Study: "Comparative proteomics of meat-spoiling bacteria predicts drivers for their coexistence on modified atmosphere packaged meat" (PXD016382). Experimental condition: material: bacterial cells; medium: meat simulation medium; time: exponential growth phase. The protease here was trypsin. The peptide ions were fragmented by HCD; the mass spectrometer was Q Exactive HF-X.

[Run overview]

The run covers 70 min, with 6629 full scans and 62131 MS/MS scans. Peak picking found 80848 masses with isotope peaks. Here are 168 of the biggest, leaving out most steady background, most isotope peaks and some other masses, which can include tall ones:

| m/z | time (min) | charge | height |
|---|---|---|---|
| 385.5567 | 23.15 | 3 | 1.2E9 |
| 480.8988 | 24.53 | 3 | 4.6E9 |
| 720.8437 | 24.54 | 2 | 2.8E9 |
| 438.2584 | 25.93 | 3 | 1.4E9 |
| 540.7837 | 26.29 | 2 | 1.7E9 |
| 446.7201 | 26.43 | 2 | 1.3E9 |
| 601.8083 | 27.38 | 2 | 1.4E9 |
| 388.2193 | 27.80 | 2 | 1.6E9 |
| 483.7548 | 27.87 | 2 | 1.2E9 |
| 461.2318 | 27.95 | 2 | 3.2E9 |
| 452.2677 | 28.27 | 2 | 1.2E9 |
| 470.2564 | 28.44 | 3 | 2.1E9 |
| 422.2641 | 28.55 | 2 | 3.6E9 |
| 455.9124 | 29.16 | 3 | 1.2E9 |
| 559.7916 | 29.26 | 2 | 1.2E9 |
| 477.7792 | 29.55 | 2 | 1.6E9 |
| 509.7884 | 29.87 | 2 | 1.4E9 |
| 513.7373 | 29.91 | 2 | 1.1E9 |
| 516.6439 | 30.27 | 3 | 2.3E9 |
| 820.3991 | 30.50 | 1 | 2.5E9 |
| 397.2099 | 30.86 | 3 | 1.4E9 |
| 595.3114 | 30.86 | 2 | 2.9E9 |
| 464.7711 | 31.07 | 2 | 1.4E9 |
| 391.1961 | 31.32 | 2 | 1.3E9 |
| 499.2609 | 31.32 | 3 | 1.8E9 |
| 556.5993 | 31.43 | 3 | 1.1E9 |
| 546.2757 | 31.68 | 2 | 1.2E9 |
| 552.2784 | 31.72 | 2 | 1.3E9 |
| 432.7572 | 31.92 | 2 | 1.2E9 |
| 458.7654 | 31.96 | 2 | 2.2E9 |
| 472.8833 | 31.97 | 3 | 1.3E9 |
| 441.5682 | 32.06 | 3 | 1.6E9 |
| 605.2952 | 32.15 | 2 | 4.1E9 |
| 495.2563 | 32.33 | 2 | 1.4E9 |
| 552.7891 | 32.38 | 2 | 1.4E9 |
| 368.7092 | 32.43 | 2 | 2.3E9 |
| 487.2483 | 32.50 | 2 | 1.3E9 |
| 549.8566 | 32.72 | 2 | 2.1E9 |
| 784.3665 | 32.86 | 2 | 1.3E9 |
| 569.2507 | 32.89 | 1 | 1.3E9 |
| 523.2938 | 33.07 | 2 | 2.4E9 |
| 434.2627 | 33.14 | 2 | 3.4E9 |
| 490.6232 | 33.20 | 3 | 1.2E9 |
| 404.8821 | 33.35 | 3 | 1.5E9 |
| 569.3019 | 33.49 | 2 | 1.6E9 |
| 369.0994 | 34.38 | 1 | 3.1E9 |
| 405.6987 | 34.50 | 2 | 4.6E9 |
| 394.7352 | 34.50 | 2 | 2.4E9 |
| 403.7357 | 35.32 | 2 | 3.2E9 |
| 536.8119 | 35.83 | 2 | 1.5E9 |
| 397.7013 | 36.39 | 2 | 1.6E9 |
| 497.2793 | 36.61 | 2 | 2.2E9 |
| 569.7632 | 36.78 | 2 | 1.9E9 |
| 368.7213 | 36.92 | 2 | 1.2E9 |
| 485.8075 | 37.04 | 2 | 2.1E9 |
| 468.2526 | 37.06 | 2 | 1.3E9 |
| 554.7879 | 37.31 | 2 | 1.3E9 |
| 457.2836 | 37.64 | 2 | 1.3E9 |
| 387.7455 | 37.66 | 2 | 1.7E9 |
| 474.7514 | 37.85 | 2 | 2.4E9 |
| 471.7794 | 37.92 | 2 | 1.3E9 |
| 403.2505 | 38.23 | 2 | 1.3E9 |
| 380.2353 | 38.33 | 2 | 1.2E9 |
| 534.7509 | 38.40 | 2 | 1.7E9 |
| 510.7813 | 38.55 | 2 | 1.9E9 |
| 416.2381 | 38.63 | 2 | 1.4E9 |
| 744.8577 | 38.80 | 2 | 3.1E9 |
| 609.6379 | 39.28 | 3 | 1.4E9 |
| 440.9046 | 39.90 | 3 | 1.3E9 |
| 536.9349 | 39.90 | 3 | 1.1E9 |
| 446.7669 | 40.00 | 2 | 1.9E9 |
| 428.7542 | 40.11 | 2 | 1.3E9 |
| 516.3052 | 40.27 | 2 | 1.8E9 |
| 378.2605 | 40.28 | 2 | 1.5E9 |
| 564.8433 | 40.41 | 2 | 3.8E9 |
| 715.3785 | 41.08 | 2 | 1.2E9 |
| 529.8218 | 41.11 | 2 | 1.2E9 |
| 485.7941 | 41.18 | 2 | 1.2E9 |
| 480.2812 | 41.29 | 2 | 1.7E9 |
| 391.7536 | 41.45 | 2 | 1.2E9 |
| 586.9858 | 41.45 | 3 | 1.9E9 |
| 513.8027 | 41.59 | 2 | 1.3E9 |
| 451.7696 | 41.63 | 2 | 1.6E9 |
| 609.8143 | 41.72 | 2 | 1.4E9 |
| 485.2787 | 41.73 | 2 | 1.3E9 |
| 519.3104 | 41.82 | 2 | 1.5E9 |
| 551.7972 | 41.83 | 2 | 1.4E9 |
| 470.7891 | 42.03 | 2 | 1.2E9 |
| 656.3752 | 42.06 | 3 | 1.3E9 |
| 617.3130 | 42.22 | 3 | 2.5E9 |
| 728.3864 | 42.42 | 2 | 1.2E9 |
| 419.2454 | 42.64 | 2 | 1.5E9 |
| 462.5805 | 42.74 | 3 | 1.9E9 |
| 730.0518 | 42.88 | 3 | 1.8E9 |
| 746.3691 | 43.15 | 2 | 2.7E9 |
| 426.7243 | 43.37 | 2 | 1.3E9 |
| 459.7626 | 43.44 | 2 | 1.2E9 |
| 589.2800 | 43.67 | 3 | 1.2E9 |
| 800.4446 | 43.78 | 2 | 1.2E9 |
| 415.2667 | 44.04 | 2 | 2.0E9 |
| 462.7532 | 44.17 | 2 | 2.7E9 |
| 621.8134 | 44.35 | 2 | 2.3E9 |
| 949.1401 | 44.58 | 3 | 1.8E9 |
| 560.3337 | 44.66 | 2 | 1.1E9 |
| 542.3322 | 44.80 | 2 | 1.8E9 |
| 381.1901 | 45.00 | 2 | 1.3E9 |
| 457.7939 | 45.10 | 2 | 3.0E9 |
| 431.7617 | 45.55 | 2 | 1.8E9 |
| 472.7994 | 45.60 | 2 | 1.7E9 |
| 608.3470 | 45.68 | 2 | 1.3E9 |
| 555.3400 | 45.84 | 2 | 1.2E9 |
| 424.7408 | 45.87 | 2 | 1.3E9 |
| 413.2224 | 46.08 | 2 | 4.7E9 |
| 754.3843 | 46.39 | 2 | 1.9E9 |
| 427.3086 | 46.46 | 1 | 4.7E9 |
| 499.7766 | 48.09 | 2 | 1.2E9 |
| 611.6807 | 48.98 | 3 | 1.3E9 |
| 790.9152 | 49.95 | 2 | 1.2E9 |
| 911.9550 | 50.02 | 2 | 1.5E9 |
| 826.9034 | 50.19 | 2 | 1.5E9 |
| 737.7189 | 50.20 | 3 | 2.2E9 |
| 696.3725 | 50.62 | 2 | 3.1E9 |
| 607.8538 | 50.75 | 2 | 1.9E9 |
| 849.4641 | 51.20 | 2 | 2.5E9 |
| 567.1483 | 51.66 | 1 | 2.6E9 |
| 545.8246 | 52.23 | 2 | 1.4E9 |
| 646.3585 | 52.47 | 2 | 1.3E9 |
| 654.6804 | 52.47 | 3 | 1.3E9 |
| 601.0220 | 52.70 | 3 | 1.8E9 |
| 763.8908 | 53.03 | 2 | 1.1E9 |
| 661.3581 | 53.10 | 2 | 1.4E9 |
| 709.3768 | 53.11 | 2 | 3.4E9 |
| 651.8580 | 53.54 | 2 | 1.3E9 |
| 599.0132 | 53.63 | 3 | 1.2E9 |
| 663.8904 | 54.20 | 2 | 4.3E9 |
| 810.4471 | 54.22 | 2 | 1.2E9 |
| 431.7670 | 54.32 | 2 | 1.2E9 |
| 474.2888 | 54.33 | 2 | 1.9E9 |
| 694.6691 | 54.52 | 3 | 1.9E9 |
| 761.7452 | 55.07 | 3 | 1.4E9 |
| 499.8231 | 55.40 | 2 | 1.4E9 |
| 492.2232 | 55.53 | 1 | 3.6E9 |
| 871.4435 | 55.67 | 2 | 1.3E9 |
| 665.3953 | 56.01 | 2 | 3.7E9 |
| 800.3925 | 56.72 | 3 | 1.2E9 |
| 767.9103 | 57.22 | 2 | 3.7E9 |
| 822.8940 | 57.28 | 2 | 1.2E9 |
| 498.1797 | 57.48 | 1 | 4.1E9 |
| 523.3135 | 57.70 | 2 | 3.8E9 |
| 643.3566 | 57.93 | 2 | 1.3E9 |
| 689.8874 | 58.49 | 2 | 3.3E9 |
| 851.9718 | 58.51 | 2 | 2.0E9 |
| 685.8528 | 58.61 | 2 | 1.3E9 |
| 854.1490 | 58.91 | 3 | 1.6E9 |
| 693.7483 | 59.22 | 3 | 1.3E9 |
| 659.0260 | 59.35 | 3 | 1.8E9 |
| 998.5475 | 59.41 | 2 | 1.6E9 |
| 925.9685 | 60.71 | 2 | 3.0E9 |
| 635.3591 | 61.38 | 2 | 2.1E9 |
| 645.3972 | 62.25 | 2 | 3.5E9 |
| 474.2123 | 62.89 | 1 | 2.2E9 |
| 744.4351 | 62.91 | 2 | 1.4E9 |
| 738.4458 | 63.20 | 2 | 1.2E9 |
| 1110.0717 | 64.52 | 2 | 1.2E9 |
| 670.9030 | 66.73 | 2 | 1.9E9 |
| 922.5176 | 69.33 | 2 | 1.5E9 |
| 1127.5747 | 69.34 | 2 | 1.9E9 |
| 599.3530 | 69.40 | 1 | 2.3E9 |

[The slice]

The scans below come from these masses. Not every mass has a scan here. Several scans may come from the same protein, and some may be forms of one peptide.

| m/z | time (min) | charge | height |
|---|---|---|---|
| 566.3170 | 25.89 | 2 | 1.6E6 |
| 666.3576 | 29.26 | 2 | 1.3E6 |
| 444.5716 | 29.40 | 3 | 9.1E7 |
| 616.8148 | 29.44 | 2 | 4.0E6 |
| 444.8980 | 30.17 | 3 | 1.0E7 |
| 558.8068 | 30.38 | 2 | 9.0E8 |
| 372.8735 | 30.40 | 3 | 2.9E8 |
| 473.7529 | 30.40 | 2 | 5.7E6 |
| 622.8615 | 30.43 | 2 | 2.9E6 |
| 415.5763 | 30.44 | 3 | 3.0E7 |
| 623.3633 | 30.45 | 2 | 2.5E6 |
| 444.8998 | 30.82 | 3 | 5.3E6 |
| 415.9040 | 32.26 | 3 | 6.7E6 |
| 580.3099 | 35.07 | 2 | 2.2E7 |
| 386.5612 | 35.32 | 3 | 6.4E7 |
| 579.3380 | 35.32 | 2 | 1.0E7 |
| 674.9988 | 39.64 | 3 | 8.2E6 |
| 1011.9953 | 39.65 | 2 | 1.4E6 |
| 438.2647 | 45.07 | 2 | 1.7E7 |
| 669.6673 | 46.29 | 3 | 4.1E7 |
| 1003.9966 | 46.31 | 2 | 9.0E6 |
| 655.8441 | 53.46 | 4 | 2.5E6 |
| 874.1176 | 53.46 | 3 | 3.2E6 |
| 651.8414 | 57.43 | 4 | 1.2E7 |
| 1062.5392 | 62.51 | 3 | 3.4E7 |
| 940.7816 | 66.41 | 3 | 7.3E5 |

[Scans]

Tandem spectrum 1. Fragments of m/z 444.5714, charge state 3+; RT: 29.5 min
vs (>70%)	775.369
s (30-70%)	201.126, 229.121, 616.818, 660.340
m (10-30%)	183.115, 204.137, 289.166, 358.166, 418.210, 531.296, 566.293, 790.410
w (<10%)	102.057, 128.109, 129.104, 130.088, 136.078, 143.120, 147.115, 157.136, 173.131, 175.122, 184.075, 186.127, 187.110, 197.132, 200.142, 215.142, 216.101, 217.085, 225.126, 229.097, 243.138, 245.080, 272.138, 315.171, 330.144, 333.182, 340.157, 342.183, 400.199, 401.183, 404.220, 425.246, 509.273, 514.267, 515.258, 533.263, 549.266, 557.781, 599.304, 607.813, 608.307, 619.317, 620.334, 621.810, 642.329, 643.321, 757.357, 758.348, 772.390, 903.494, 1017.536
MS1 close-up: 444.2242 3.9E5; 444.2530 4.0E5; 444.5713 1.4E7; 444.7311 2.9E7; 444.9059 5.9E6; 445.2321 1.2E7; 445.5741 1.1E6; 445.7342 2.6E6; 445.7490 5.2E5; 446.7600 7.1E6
Peak identities: imm. E 102.057, y1-H2O 129.104, y1-NH3 130.088, y1 147.115, a2 173.131, b2-H2O 183.115, y2-H2O 186.127, y2-NH3 187.110, b2 201.126, y2 204.137, b3 315.171, TNN internal 330.144, y3 333.182, NNL internal 342.183, y4 404.220, y9++ 509.273, y5-H2O 515.258, y5 533.263, y10-NH3++ 557.781, y10++ 566.293, y11-H2O++ 607.813, y11-NH3++ 608.307, y11++ 616.818, y7-H2O 772.390, y7 790.410, y8 903.494, y9 1017.536
Top candidate: VTNNLEKEAEGK
Reliability: 0.99
Not ruled out: none in contention
Another precursor seems to contribute: IDELENR (2+, m/z 444.73): y1 175.122, b2 229.121, y2 289.166, b3 358.166, y3 418.210, y4 531.296, y5 660.340, y6 775.369

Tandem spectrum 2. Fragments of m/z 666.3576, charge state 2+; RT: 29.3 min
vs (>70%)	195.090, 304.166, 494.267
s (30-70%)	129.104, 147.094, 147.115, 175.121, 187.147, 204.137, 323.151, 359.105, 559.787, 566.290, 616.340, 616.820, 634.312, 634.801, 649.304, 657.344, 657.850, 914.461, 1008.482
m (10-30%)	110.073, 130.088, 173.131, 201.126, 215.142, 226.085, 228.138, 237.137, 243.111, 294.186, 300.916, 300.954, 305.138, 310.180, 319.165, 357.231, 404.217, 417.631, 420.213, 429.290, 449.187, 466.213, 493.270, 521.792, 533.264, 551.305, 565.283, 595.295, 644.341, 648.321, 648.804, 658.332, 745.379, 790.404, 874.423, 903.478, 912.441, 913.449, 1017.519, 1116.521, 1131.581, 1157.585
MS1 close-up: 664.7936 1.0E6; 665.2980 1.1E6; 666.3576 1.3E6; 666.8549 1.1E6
The same neutral mass as scan 1, in a different charge state and at about the same time. Recurring here: scan 1's y2, y4, y5, y7, y8, y9, y10++ and y11++.
Peak identities: y1-H2O 129.104, y1-NH3 130.088, y1 147.115, a2 173.131, b2 201.126, y2 204.137, y4 404.217, y5 533.264, y10++ 566.290, y11++ 616.820, y6-NH3 644.341, parent-H2O++ 657.344, parent-NH3++ 657.850, y7 790.404, y8 903.478, y9 1017.519, y10 1131.581
Top candidate: VTNNLEKEAEGK
Reliability: 0.90
Not ruled out: none in contention

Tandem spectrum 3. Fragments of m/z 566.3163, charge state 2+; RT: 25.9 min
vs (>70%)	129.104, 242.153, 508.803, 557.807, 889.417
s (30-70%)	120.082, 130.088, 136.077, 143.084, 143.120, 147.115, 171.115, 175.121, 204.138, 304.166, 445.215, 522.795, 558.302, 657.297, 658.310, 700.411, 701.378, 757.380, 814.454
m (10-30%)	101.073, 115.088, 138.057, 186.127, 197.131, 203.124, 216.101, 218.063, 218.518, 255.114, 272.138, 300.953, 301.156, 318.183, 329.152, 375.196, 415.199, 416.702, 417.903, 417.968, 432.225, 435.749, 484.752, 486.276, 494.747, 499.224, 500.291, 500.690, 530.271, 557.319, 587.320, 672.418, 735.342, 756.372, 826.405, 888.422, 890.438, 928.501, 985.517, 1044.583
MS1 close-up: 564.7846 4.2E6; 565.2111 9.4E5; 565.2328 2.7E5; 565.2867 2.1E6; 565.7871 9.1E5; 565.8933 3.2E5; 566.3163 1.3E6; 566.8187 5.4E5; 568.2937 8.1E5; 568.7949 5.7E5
Peak identities: y1-H2O 129.104, y1-NH3 130.088, y1 147.115, y2-H2O 186.127, y2 204.138, b2-NH3 255.114, b2 272.138, y3-NH3 301.156, y3 318.183, y4-NH3 415.199, y4 432.225, b9-NH3++ 484.752, b4 486.276, y9-NH3++ 500.291, y9++ 508.803, parent-H2O++ 557.319, parent-NH3++ 557.807, b5 587.320, a6 672.418, b6 700.411, b7 814.454, b8 928.501, b9 985.517
Top candidate: DRITTINNGK
Reliability: 0.99
Not ruled out: none in contention

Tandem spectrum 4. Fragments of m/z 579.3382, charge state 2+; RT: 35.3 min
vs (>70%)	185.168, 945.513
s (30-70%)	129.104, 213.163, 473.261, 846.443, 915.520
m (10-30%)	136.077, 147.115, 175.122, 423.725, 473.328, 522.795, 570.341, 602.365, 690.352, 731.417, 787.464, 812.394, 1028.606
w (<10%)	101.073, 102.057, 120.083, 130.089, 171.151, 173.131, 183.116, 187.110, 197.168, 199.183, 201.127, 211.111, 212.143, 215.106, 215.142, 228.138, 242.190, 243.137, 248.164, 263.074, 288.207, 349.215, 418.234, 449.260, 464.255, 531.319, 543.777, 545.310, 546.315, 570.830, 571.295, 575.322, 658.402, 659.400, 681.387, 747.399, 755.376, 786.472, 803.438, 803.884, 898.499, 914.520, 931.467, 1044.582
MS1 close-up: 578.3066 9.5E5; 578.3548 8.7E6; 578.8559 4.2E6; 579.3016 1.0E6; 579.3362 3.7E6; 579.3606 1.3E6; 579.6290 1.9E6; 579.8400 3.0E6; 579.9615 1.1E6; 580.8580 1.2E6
Peak identities: imm. E 102.057, y1 175.122, a2 185.168, VD-CO internal 187.110, b2 213.163, VD internal 215.106, KL internal 242.190, y2 288.207, y7++ 423.725, y8-H2O++ 464.255, y8++ 473.261, y4 473.328, y9++ 522.795, parent-NH3++ 570.830, y5 602.365, y6 731.417, y7 846.443, y8 945.513, y9 1044.582
Top candidate: LVVDEEGKLR
Reliability: 0.99
Not ruled out: none in contention

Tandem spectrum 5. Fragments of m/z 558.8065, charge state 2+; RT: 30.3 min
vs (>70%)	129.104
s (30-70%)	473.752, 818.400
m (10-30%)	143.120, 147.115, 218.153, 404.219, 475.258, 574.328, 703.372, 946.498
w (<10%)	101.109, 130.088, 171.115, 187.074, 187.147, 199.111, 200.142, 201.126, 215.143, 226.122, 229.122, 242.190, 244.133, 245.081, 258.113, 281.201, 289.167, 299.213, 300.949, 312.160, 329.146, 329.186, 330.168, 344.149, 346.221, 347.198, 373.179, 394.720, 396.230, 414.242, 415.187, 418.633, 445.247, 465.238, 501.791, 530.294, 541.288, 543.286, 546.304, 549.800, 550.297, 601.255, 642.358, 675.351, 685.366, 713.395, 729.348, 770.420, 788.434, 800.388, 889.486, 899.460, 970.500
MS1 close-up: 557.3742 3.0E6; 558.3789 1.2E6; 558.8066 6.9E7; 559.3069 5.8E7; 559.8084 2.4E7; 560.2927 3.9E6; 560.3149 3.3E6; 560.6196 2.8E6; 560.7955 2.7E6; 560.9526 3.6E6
Peak identities: imm. K 101.109, y1-H2O 129.104, y1-NH3 130.088, a2 143.120, y1 147.115, b2 171.115, GE internal 187.074, y2-H2O 200.142, y2-NH3 201.126, y2 218.153, EV internal 229.122, LK internal 242.190, KD internal 244.133, DE internal 245.081, AGE internal 258.113, b3-H2O 281.201, b3 299.213, y3-H2O 329.186, y3-NH3 330.168, DEV internal 344.149, y3 347.198, KDE internal 373.179, b4-H2O 396.230, y4 404.219, b4 414.242, DEVA internal 415.187, y9-NH3++ 465.238, y9++ 473.752, y5 475.258, y10++ 530.294, b5 543.286, parent-H2O++ 549.800, parent-NH3++ 550.297, y6 574.328, b6 642.358, y7-H2O 685.366, y7 703.372, b7 713.395, b8 770.420, y8-H2O 800.388, y8 818.400, b9 899.460, y9 946.498, b10 970.500
Top candidate: GLKDEVAGEAK
Reliability: 0.99
Not ruled out: none in contention

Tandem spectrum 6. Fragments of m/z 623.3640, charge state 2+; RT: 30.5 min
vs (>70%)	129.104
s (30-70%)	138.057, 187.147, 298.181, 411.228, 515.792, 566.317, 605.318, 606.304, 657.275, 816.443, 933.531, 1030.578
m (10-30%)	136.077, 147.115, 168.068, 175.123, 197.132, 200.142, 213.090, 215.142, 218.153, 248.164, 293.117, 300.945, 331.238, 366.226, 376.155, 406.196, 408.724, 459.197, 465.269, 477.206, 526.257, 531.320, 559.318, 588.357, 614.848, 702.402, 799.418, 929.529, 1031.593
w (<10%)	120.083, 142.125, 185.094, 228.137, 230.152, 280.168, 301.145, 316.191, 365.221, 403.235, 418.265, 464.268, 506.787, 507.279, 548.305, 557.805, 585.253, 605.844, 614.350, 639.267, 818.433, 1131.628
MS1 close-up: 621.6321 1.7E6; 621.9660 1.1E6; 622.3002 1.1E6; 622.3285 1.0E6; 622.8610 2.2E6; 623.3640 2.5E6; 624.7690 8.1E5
Peak identities: y1 175.123, a2 187.147, b2-H2O 197.132, b2 215.142, b3-H2O 298.181, b3 316.191, y3 403.235, y7++ 408.724, y8++ 465.269, y9-H2O++ 506.787, y9-NH3++ 507.279, y9++ 515.792, y10-NH3++ 557.805, y10++ 566.317, y5 588.357, parent-NH3++ 614.350, parent-NH3++ isotope 614.848, y6 702.402, y7-NH3 799.418, y7 816.443, y8 929.529, y9 1030.578, y10 1131.628
Top candidate: ITTINNGKLDR isolated at M+1
Reliability: 0.99
Not ruled out: none in contention

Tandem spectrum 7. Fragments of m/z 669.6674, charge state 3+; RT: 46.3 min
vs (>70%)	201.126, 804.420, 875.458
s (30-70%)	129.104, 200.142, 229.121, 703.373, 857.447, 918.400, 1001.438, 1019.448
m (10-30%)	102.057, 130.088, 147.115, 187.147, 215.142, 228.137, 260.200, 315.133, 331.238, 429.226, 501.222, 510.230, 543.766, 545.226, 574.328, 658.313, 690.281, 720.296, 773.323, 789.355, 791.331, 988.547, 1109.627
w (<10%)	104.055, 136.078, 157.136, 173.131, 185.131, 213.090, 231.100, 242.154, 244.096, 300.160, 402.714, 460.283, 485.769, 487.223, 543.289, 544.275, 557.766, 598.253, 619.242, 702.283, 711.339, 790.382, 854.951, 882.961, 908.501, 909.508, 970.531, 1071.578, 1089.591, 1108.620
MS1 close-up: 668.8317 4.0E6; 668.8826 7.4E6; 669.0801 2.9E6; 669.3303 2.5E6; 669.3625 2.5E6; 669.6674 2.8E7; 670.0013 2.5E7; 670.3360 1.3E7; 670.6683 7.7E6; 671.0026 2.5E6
Peak identities: imm. E 102.057, imm. M 104.055, y1-H2O 129.104, y1-NH3 130.088, y1 147.115, IA-CO internal 157.136, IA internal 185.131, TL-CO internal 187.147, AK internal 200.142, a2 201.126, ET-H2O internal 213.090, TL internal 215.142, b2 229.121, ET internal 231.100, EN internal 244.096, y2 260.200, b3 300.160, NEA internal 315.133, y3 331.238, y7++ 402.714, y8-H2O++ 429.226, y4 460.283, y9-H2O++ 485.769, b9-H2O++ 501.222, b9++ 510.230, b5 543.289, b10-H2O++ 557.766, y5 574.328, b6 658.313, y6 703.373, b7 789.355, y7 804.420, y8-H2O 857.447, y8 875.458, b8 918.400, y9-H2O 970.531, y9 988.547, b9-H2O 1001.438, b9 1019.448, y10-H2O 1071.578, y10 1089.591
Top candidate: DIAKDDMETLATENEAIK
Reliability: 0.99
Not ruled out: none in contention

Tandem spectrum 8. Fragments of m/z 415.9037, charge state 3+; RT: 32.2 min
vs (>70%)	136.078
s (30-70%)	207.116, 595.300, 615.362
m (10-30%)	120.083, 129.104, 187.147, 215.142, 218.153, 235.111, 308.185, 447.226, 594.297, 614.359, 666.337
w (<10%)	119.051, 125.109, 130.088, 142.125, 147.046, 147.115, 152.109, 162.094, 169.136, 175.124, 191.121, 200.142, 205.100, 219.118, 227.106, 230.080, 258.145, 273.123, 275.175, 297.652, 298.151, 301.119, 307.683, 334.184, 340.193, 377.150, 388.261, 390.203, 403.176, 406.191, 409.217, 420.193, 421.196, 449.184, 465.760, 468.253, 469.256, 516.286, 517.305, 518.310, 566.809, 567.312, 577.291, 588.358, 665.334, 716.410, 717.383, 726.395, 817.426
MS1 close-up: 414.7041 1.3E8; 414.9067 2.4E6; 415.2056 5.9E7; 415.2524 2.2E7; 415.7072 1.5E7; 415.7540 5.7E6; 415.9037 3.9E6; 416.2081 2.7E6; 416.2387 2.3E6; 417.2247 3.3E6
Peak identities: y1 175.124, a2 187.147, b2 215.142, y2-NH3 273.123, y7++ 409.217, y8++ 465.760, y9++ 516.286, y10++ 566.809, y10++ isotope 567.312, y5 588.358, y7 817.426
Top candidate: ITTINN[+0.9840]GKLDR
Reliability: 0.50
Not ruled out: ITTIN[+0.9840]NGKLDR, 0.10
Positional isomers that this scan does not fully resolve.

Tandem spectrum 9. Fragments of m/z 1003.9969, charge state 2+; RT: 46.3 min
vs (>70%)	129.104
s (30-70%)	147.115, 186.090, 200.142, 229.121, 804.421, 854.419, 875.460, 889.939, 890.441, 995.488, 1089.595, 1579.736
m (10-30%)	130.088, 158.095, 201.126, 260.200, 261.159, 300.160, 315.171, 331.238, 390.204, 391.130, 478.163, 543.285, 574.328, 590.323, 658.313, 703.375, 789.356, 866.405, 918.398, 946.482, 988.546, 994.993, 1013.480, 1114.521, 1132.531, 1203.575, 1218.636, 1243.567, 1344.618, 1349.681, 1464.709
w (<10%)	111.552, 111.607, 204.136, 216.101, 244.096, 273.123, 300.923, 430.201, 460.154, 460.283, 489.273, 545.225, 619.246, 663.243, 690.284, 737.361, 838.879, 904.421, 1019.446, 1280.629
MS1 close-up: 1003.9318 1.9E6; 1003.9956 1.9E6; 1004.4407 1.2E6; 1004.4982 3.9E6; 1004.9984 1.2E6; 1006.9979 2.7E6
Same neutral mass as scan 7, in a different charge state and at about the same time. Shared peaks include scan 7's y3, y4, y5, y6, y7, y8, y9 and y10.
Peak identities: y1-H2O 129.104, y1-NH3 130.088, y1 147.115, AK internal 200.142, a2 201.126, EN-CO internal 216.101, b2 229.121, EN internal 244.096, y2 260.200, b3 300.160, AKD internal 315.171, y3 331.238, AKDD internal 430.201, y4 460.283, b5 543.285, y5 574.328, b6 658.313, y6 703.375, b7 789.356, y7 804.421, b15++ 838.879, y15++ 854.419, y8 875.460, y16++ 889.939, y16++ isotope 890.441, b8 918.398, y17++ 946.482, y9 988.546, parent-H2O++ 994.993, parent-NH3++ 995.488, b9 1019.446, y10 1089.595, b10-H2O 1114.521, b10 1132.531, b11 1203.575, y11 1218.636, y12 1349.681, y13 1464.709, y14 1579.736
Top candidate: DIAKDDMETLATENEAIK
Reliability: 0.99
Not ruled out: none in contention

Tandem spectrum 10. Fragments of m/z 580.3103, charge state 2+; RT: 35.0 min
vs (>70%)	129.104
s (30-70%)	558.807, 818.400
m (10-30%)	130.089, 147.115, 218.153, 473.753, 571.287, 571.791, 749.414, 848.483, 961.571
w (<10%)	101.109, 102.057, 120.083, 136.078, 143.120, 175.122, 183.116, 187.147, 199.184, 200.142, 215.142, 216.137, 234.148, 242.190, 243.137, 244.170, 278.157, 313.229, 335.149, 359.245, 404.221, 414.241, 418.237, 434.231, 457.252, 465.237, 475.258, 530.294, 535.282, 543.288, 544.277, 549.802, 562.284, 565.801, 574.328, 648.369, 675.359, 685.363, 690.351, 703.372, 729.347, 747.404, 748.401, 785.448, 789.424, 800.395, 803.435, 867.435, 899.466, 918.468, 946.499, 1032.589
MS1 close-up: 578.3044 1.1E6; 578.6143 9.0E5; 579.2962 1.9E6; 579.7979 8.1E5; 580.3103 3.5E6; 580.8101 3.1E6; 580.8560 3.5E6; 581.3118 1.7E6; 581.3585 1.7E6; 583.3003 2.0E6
Against scan 5, the neutral mass is about 43.01 Da heavier. The peaks in common include scan 5's y4, y5, y6, y7, y8, y9, y9++ and y10++. Shifted by that mass: that scan's b4 to 457.252, b6 to 685.363.
Peak identities: imm. K 101.109, imm. E 102.057, y1-H2O 129.104, y1-NH3 130.089, y1 147.115, y2-H2O 200.142, y2 218.153, y4 404.221, b4 457.252, y9-NH3++ 465.237, y9++ 473.753, y5 475.258, y10++ 530.294, parent-NH3++ 571.791, y6 574.328, b6 685.363, y7 703.372, y8-H2O 800.395, y8 818.400, y9 946.499
Top candidate: [+43.0058]-GLKDEVAGEAK
Reliability: 0.90
Not ruled out: none in contention

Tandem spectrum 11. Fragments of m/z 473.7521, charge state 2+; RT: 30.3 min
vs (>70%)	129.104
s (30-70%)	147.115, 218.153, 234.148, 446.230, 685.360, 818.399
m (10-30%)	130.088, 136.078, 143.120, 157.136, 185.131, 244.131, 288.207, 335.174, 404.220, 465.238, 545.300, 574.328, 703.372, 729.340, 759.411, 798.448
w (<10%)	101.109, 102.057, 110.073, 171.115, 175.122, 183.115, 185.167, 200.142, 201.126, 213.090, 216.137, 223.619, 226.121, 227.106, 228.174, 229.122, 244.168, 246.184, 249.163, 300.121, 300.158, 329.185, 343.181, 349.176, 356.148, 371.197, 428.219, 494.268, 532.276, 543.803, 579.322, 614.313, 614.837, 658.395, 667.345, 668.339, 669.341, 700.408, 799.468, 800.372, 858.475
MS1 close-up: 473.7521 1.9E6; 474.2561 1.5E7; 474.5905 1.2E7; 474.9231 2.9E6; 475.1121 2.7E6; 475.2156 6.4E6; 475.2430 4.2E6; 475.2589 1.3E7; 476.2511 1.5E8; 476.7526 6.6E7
Relative to scan 5, this peptide measures about 170.11 Da lighter. The peaks in common include scan 5's y1, y2, y4, y6, y7 and y8. Moved by the same mass: scan 5's b4 to 244.131 (b2 here).
Peak identities: a1 101.109, imm. E 102.057, y1-H2O 129.104, y1-NH3 130.088, y1 147.115, y2-H2O 200.142, y2-NH3 201.126, a2 216.137, y2 218.153, b2-H2O 226.121, b2-NH3 227.106, b2 244.131, EVA internal 300.158, y3-H2O 329.185, y7-H2O++ 343.181, b3-NH3 356.148, y4 404.220, parent-NH3++ 465.238, y6 574.328, y7-H2O 685.360, y7 703.372, y8 818.399
Top candidate: KDEVAGEAK
Reliability: 0.99
Not ruled out: none in contention

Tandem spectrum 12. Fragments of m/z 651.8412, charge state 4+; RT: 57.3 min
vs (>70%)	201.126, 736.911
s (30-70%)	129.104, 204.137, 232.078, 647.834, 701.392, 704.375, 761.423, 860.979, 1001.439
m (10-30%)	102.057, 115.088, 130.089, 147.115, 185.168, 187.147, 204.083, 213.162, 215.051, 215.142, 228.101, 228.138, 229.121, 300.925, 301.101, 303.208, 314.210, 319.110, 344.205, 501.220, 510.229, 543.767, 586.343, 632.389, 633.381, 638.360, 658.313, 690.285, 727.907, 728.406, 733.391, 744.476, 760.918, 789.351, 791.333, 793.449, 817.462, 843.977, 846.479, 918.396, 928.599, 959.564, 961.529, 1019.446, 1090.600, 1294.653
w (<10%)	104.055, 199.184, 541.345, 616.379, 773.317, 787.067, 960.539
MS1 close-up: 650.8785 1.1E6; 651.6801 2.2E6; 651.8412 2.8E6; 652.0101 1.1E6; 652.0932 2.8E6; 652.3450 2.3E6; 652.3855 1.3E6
Relative to scan 7, this peptide measures about 597.36 Da heavier. Recurring here: scan 7's b2, b6, b7, b8, b9, b9++ and y1. Shifted by that mass, divided by the ion's charge: that scan's y3 to 928.599 (y9 here), y7++ to 701.392 (y13++ here).
Peak identities: imm. E 102.057, imm. M 104.055, y1-H2O 129.104, y1-NH3 130.089, y1 147.115, TL-CO internal 187.147, a2 201.126, y2 204.137, TL internal 215.142, b2 229.121, y3 303.208, b9-H2O++ 501.220, b9++ 510.229, y11++ 586.343, y6 616.379, b6 658.313, y13++ 701.392, y14-H2O++ 727.907, y14-NH3++ 728.406, y14++ 736.911, y7 744.476, b7 789.351, y15++ 793.449, y16++ 843.977, b8 918.396, y9 928.599, b9-H2O 1001.439, b9 1019.446
Top candidate: DIAKDDMETLATENEAIKEALVGK
Reliability: 0.99
Not ruled out: none in contention
Another precursor seems to contribute: LVMLLTDASAIR (2+, m/z 651.89): b2 213.162, b3 344.205, y7 733.391, y8 846.479, y9 959.564, y10 1090.600

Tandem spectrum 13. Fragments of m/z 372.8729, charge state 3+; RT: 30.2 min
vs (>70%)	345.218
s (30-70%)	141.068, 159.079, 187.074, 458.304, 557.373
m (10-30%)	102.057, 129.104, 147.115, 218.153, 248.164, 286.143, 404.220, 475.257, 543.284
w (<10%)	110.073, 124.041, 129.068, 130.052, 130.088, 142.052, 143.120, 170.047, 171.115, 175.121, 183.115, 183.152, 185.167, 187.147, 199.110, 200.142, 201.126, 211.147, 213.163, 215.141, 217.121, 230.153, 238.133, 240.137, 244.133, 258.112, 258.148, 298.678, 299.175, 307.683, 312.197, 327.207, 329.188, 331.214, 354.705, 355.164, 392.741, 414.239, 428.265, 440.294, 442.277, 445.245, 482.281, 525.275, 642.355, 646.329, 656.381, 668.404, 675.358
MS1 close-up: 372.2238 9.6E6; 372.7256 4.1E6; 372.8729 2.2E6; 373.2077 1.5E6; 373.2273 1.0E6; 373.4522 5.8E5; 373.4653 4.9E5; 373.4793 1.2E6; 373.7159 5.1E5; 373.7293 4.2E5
Same neutral mass as scan 5, in a different charge state and at about the same time. The peaks in common include scan 5's b2, b4, b5, b6, y1, y2, y4 and y5.
Peak identities: imm. E 102.057, y1-H2O 129.104, y1-NH3 130.088, a2 143.120, y1 147.115, b2 171.115, b4-NH3++ 199.110, y2-H2O 200.142, y2-NH3 201.126, y2 218.153, y5++ 238.133, y3-H2O 329.188, y4 404.220, b4 414.239, y5 475.257, b5-H2O 525.275, b5 543.284, b6 642.355
Top candidate: GLKDEVAGEAK
Reliability: 0.99
Not ruled out: none in contention

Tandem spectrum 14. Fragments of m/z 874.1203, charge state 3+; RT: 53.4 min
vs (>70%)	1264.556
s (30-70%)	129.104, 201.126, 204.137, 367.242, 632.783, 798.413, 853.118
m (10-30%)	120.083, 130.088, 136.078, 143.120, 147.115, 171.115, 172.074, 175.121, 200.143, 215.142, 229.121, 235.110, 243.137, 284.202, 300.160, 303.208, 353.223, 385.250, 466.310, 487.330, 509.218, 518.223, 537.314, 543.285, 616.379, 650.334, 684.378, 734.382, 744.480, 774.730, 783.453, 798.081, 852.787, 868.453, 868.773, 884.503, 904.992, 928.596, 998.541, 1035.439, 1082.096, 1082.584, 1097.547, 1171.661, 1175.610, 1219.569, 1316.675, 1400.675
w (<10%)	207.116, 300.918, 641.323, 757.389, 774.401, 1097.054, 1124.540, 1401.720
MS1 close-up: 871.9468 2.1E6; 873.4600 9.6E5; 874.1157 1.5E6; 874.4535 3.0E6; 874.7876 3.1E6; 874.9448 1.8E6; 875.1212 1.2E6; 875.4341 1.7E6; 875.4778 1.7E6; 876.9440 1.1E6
Relative to scan 12, the neutral mass is about 16.00 Da heavier. The peaks in common include scan 12's b2, y1, y2, y3, y6 and y9. Moved by the same mass, divided by the ion's charge: that scan's b9 to 1035.439, b9++ to 518.223.
Peak identities: y1-H2O 129.104, y1-NH3 130.088, y1 147.115, a2 201.126, y2 204.137, b2 229.121, ALV internal 284.202, b3 300.160, y3 303.208, y5 487.330, b9-H2O++ 509.218, b9++ 518.223, b5 543.285, y6 616.379, y21+++ 774.401, y21+++ isotope 774.730, y22+++ 798.081, y22+++ isotope 798.413, parent-CH4SO+++ 852.787, parent-CH4SO+++ isotope 853.118, y9 928.596, b9 1035.439, y20++ 1097.054, y20++ isotope 1097.547, b11 1219.569
Top candidate: DIAKDDM[+15.9949]ETLATENEAIKEALVGK
Reliability: 0.99
Not ruled out: none in contention

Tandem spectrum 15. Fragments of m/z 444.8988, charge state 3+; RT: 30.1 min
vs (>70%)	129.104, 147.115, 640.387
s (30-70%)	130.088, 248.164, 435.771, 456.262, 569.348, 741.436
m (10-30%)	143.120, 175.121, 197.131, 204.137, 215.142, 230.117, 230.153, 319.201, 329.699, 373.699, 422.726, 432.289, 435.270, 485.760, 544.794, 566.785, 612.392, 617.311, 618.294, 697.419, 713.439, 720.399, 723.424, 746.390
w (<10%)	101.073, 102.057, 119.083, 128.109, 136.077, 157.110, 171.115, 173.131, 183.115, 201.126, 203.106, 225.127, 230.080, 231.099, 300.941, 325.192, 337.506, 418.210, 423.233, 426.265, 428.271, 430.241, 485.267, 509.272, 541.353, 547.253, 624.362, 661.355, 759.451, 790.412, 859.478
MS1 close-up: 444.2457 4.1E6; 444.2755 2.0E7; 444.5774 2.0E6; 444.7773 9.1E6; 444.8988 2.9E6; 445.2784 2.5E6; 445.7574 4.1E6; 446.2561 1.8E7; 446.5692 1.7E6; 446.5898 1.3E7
Against scan 2, this peptide measures about 0.97 Da heavier. Recurring here: that scan's b2, y1, y2 and y7. Shifted by that mass, divided by the ion's charge: that scan's y10++ to 566.785, y11++ to 617.311.
Peak identities: imm. E 102.057, y1-H2O 129.104, y1-NH3 130.088, y1 147.115, a2 173.131, b2-H2O 183.115, b2 201.126, y2 204.137, y9++ 509.272, y10++ 566.785, y11++ 617.311, y6 661.355, y7 790.412
Top candidate: VTN[+0.9840]NLEKEAEGK
Reliability: 0.85
Not ruled out: VTNN[+0.9840]LEKEAEGK, 0.10
Positional isomers that this scan does not fully resolve.

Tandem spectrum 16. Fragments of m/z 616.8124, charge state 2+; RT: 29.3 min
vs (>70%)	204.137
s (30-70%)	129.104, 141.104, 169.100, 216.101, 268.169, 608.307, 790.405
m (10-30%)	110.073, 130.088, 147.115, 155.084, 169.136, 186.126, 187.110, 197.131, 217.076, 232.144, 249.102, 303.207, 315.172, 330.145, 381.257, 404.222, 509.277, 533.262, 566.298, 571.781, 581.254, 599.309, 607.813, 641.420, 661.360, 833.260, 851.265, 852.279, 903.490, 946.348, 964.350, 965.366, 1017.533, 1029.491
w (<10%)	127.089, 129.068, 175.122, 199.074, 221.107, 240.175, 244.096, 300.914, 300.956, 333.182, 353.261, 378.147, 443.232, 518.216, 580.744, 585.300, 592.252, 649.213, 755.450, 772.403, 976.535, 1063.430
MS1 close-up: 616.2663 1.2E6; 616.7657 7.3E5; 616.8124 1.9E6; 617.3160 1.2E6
Relative to scan 1, the neutral mass is about 99.08 Da lighter. Recurring here: scan 1's y2, y3, y4, y5, y7, y8, y9 and y10++.
Peak identities: y1-H2O 129.104, y1-NH3 130.088, y1 147.115, y2-H2O 186.126, y2-NH3 187.110, b2-NH3 199.074, y2 204.137, b2 216.101, y3-H2O 315.172, b3 330.145, y3 333.182, y4 404.222, b4 443.232, y5 533.262, y10++ 566.298, parent-H2O++ 607.813, parent-NH3++ 608.307, y6 661.360, y7 790.405, y8 903.490, y9 1017.533, b9 1029.491
Top candidate: TNNLEKEAEGK
Reliability: 0.90
Not ruled out: none in contention

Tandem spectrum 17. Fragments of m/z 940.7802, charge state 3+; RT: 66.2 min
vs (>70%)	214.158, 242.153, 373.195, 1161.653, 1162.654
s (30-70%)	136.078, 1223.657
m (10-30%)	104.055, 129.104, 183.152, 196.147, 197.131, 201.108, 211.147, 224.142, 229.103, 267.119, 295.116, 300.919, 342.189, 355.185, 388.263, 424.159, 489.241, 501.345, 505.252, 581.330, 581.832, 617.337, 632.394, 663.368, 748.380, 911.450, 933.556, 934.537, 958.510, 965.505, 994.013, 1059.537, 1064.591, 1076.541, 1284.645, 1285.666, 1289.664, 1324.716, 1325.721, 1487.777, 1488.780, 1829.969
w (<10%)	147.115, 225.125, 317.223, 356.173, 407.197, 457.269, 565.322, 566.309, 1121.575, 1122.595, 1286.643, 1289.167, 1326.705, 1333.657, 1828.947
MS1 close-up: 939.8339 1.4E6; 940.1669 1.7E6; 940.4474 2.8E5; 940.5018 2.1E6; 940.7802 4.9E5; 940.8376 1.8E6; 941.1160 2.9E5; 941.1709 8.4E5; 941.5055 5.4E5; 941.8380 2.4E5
Peak identities: imm. M 104.055, y1-H2O 129.104, imm. Y 136.078, y1 147.115, y4++ 224.142, a2 267.119, b2 295.116, b3 424.159, y18++ 965.505, y19++ 994.013, y20++ 1059.537, y10 1076.541, y12 1333.657
Top candidate: MYEMFMGPLDSAIAWSENGLEGSRK isolated at M+1
Reliability: 0.90
Not ruled out: none in contention

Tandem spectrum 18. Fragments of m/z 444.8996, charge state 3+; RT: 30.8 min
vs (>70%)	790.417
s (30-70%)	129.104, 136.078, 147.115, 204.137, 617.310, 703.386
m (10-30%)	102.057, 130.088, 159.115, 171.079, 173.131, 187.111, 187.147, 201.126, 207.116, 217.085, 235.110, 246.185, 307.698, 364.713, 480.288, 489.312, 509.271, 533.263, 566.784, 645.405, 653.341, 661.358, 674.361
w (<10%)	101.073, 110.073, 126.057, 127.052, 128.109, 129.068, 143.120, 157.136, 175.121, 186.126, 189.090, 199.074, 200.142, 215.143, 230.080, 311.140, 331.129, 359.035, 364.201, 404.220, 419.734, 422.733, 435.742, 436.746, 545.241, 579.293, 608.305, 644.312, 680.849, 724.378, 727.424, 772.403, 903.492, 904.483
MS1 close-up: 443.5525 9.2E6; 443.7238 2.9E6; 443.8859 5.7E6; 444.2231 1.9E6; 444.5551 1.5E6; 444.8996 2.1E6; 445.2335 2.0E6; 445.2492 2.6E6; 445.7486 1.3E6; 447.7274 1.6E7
The same precursor as scan 15. Recurring here: that scan's b2, y1, y2, y6, y9++, y10++ and y11++.
Peak identities: imm. E 102.057, y1-H2O 129.104, y1-NH3 130.088, y1 147.115, a2 173.131, y2-H2O 186.126, y2-NH3 187.111, b2 201.126, y2 204.137, TN[+0.9840]N internal 331.129, y4 404.220, y9++ 509.271, y5 533.263, y10++ 566.784, y11-H2O++ 608.305, y11++ 617.310, y6 661.358, y8 903.492
Top candidate: VTN[+0.9840]NLEKEAEGK
Reliability: 0.95
Not ruled out: none in contention

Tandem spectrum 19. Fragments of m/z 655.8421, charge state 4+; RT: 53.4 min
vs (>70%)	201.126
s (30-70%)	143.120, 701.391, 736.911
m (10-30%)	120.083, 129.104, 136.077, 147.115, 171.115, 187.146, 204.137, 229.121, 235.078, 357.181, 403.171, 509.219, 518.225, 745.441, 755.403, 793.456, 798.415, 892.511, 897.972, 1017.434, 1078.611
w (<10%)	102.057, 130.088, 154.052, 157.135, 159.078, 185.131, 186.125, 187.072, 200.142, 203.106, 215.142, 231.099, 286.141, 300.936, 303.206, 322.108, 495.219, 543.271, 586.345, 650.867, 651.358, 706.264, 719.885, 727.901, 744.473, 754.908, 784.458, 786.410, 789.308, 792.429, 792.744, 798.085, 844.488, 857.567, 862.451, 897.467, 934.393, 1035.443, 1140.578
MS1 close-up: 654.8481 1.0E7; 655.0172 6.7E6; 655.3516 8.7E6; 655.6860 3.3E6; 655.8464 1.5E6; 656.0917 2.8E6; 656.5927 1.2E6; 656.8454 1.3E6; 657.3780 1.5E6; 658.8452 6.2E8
Same neutral mass as scan 14, at another charge and at about the same time. The peaks in common include scan 14's b2, b9, b9++, y1, y2, y3 and y22+++.
Peak identities: imm. E 102.057, y1-H2O 129.104, y1-NH3 130.088, y1 147.115, IA-CO internal 157.135, IA internal 185.131, y2-H2O 186.125, TL-CO internal 187.146, AK internal 200.142, a2 201.126, ET-CO internal 203.106, y2 204.137, TL internal 215.142, b2 229.121, ET internal 231.099, y3 303.206, b9-H2O++ 509.219, b9++ 518.225, y11++ 586.345, y12++ 650.867, y13++ 701.391, y14-H2O++ 727.901, y14++ 736.911, y7 744.473, y15++ 793.456, y22+++ 798.085, y22+++ isotope 798.415, b8 934.393, b9-H2O 1017.434, b9 1035.443
Top candidate: DIAKDDM[+15.9949]ETLATENEAIKEALVGK
Reliability: 0.99
Not ruled out: none in contention

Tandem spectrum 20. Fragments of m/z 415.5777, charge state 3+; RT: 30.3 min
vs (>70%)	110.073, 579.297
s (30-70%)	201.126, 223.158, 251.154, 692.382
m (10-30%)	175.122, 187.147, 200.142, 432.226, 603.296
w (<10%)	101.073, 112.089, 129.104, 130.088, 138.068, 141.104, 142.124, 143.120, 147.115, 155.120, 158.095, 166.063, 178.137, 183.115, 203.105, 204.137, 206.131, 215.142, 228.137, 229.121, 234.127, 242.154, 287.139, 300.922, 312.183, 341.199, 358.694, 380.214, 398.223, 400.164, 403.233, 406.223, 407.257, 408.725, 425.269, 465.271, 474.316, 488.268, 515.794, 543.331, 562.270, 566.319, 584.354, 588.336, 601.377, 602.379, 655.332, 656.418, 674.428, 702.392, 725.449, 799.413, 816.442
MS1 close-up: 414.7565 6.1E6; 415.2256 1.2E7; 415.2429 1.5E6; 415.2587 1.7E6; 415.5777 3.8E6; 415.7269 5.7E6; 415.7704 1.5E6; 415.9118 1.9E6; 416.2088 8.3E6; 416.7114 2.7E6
Peak identities: imm. R-NH3 112.089, y1-NH3 158.095, y1 175.122, a2 187.147, b2 215.142, y3 403.233, y7++ 408.725, y8++ 465.271, y9++ 515.794, b5 543.331, y10++ 566.319, y6 702.392, y7-NH3 799.413, y7 816.442
Top candidate: ITTINNGKLDR
Reliability: 0.90
Not ruled out: none in contention
Another precursor seems to contribute: HLFGAER (2+, m/z 415.23): b2 251.154, b3 398.223, y4 432.226, y5 579.297, b6 655.332, y6 692.382

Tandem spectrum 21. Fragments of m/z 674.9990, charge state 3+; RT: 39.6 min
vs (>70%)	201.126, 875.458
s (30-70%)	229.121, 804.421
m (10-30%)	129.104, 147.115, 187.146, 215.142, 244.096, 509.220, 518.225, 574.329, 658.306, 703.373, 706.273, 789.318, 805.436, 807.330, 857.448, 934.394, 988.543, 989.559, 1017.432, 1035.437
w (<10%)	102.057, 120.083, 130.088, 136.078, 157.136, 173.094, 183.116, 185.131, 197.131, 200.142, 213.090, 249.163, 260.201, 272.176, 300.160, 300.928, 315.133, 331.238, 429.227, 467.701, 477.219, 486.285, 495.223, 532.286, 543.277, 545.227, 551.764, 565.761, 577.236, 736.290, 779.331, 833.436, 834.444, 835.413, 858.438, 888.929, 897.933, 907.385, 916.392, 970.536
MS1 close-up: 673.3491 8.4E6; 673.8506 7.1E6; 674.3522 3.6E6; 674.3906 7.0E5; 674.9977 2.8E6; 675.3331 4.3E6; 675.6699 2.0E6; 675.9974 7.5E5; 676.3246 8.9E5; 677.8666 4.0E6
Against scan 7, the neutral mass is about 15.99 Da heavier. Recurring here: scan 7's y1, y2, y3, y5, y6, y7, y8 and y9. Moved by the same mass, divided by the ion's charge: scan 7's b8 to 934.394, b9 to 1035.437, b9++ to 518.225.
Peak identities: imm. E 102.057, y1-H2O 129.104, y1-NH3 130.088, y1 147.115, IA-CO internal 157.136, AT internal 173.094, IA internal 185.131, TL-CO internal 187.146, TL-H2O internal 197.131, AK internal 200.142, a2 201.126, TL internal 215.142, b2 229.121, EN internal 244.096, y2 260.201, b3 300.160, NEA internal 315.133, y3 331.238, y8-H2O++ 429.227, b8++ 467.701, b9-H2O++ 509.220, b9++ 518.225, b10-H2O++ 565.761, y5 574.329, b6 658.306, y6 703.373, y7 804.421, y8-H2O 857.448, y8-NH3 858.438, y8 875.458, y16-H2O++ 888.929, y16++ 897.933, b8-H2O 916.392, b8 934.394, y9-H2O 970.536, y9 988.543, b9-H2O 1017.432, b9 1035.437
Top candidate: DIAKDDM[+15.9949]ETLATENEAIK
Reliability: 0.99
Not ruled out: none in contention

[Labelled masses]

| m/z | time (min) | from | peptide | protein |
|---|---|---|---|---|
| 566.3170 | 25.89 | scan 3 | DRITTINNGK | leuS |
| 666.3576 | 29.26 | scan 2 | VTNNLEKEAEGK | CsbD family protein (A0AAW9JYW7) |
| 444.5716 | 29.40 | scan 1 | VTNNLEKEAEGK | CsbD family protein (A0AAW9JYW7) |
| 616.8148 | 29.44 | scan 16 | TNNLEKEAEGK | CsbD family protein (A0AAW9JYW7) |
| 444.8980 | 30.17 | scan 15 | VTN[+0.9840]NLEKEAEGK (site uncertain) | CsbD family protein (A0AAW9JYW7) |
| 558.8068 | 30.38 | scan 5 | GLKDEVAGEAK | CsbD family protein (A0AAW9JYW7) |
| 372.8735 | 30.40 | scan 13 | GLKDEVAGEAK | CsbD family protein (A0AAW9JYW7) |
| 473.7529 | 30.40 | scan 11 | KDEVAGEAK | CsbD family protein (A0AAW9JYW7) |
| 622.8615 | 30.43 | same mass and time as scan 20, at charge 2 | ITTINNGKLDR | leuS |
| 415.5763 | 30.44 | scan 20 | ITTINNGKLDR | leuS |
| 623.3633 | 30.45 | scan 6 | ITTINNGKLDR isolated at M+1 | leuS |
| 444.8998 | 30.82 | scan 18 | VTN[+0.9840]NLEKEAEGK | CsbD family protein (A0AAW9JYW7) |
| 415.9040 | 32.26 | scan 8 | ITTINN[+0.9840]GKLDR (only a guess) | leuS, if the peptide is right |
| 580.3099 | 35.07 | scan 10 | [+43.0058]-GLKDEVAGEAK | CsbD family protein (A0AAW9JYW7) |
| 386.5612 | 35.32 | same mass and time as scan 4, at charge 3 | LVVDEEGKLR | leuS |
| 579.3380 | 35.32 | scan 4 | LVVDEEGKLR | leuS |
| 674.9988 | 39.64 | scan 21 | DIAKDDM[+15.9949]ETLATENEAIK | leuS |
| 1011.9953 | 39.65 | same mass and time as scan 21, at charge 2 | DIAKDDM[+15.9949]ETLATENEAIK | leuS |
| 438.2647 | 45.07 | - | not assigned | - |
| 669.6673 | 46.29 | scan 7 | DIAKDDMETLATENEAIK | leuS |
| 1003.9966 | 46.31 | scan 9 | DIAKDDMETLATENEAIK | leuS |
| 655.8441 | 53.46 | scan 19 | DIAKDDM[+15.9949]ETLATENEAIKEALVGK | leuS |
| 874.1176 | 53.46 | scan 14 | DIAKDDM[+15.9949]ETLATENEAIKEALVGK | leuS |
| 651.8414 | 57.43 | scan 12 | DIAKDDMETLATENEAIKEALVGK | leuS |
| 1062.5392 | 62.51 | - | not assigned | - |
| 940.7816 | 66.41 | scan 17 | MYEMFMGPLDSAIAWSENGLEGSRK isolated at M+1 | leuS |

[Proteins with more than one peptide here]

- Scans 1, 2, 5, 10, 11, 13, 15, 16 and 18: 4 peptides of CsbD family protein (RAK27_09160, A0AAW9JYW7). These scans cover residues 10-20 and 26-37 of its 54 residues.
- Scans 3, 4, 6, 7, 9, 12, 14, 17, 19, 20 and 21: 6 peptides of Leucine--tRNA ligase (leuS, A0AAW9K734). These scans cover residues 601-625, 633-655 and 763-786 of its 804 residues. Scan 8 may belong here too.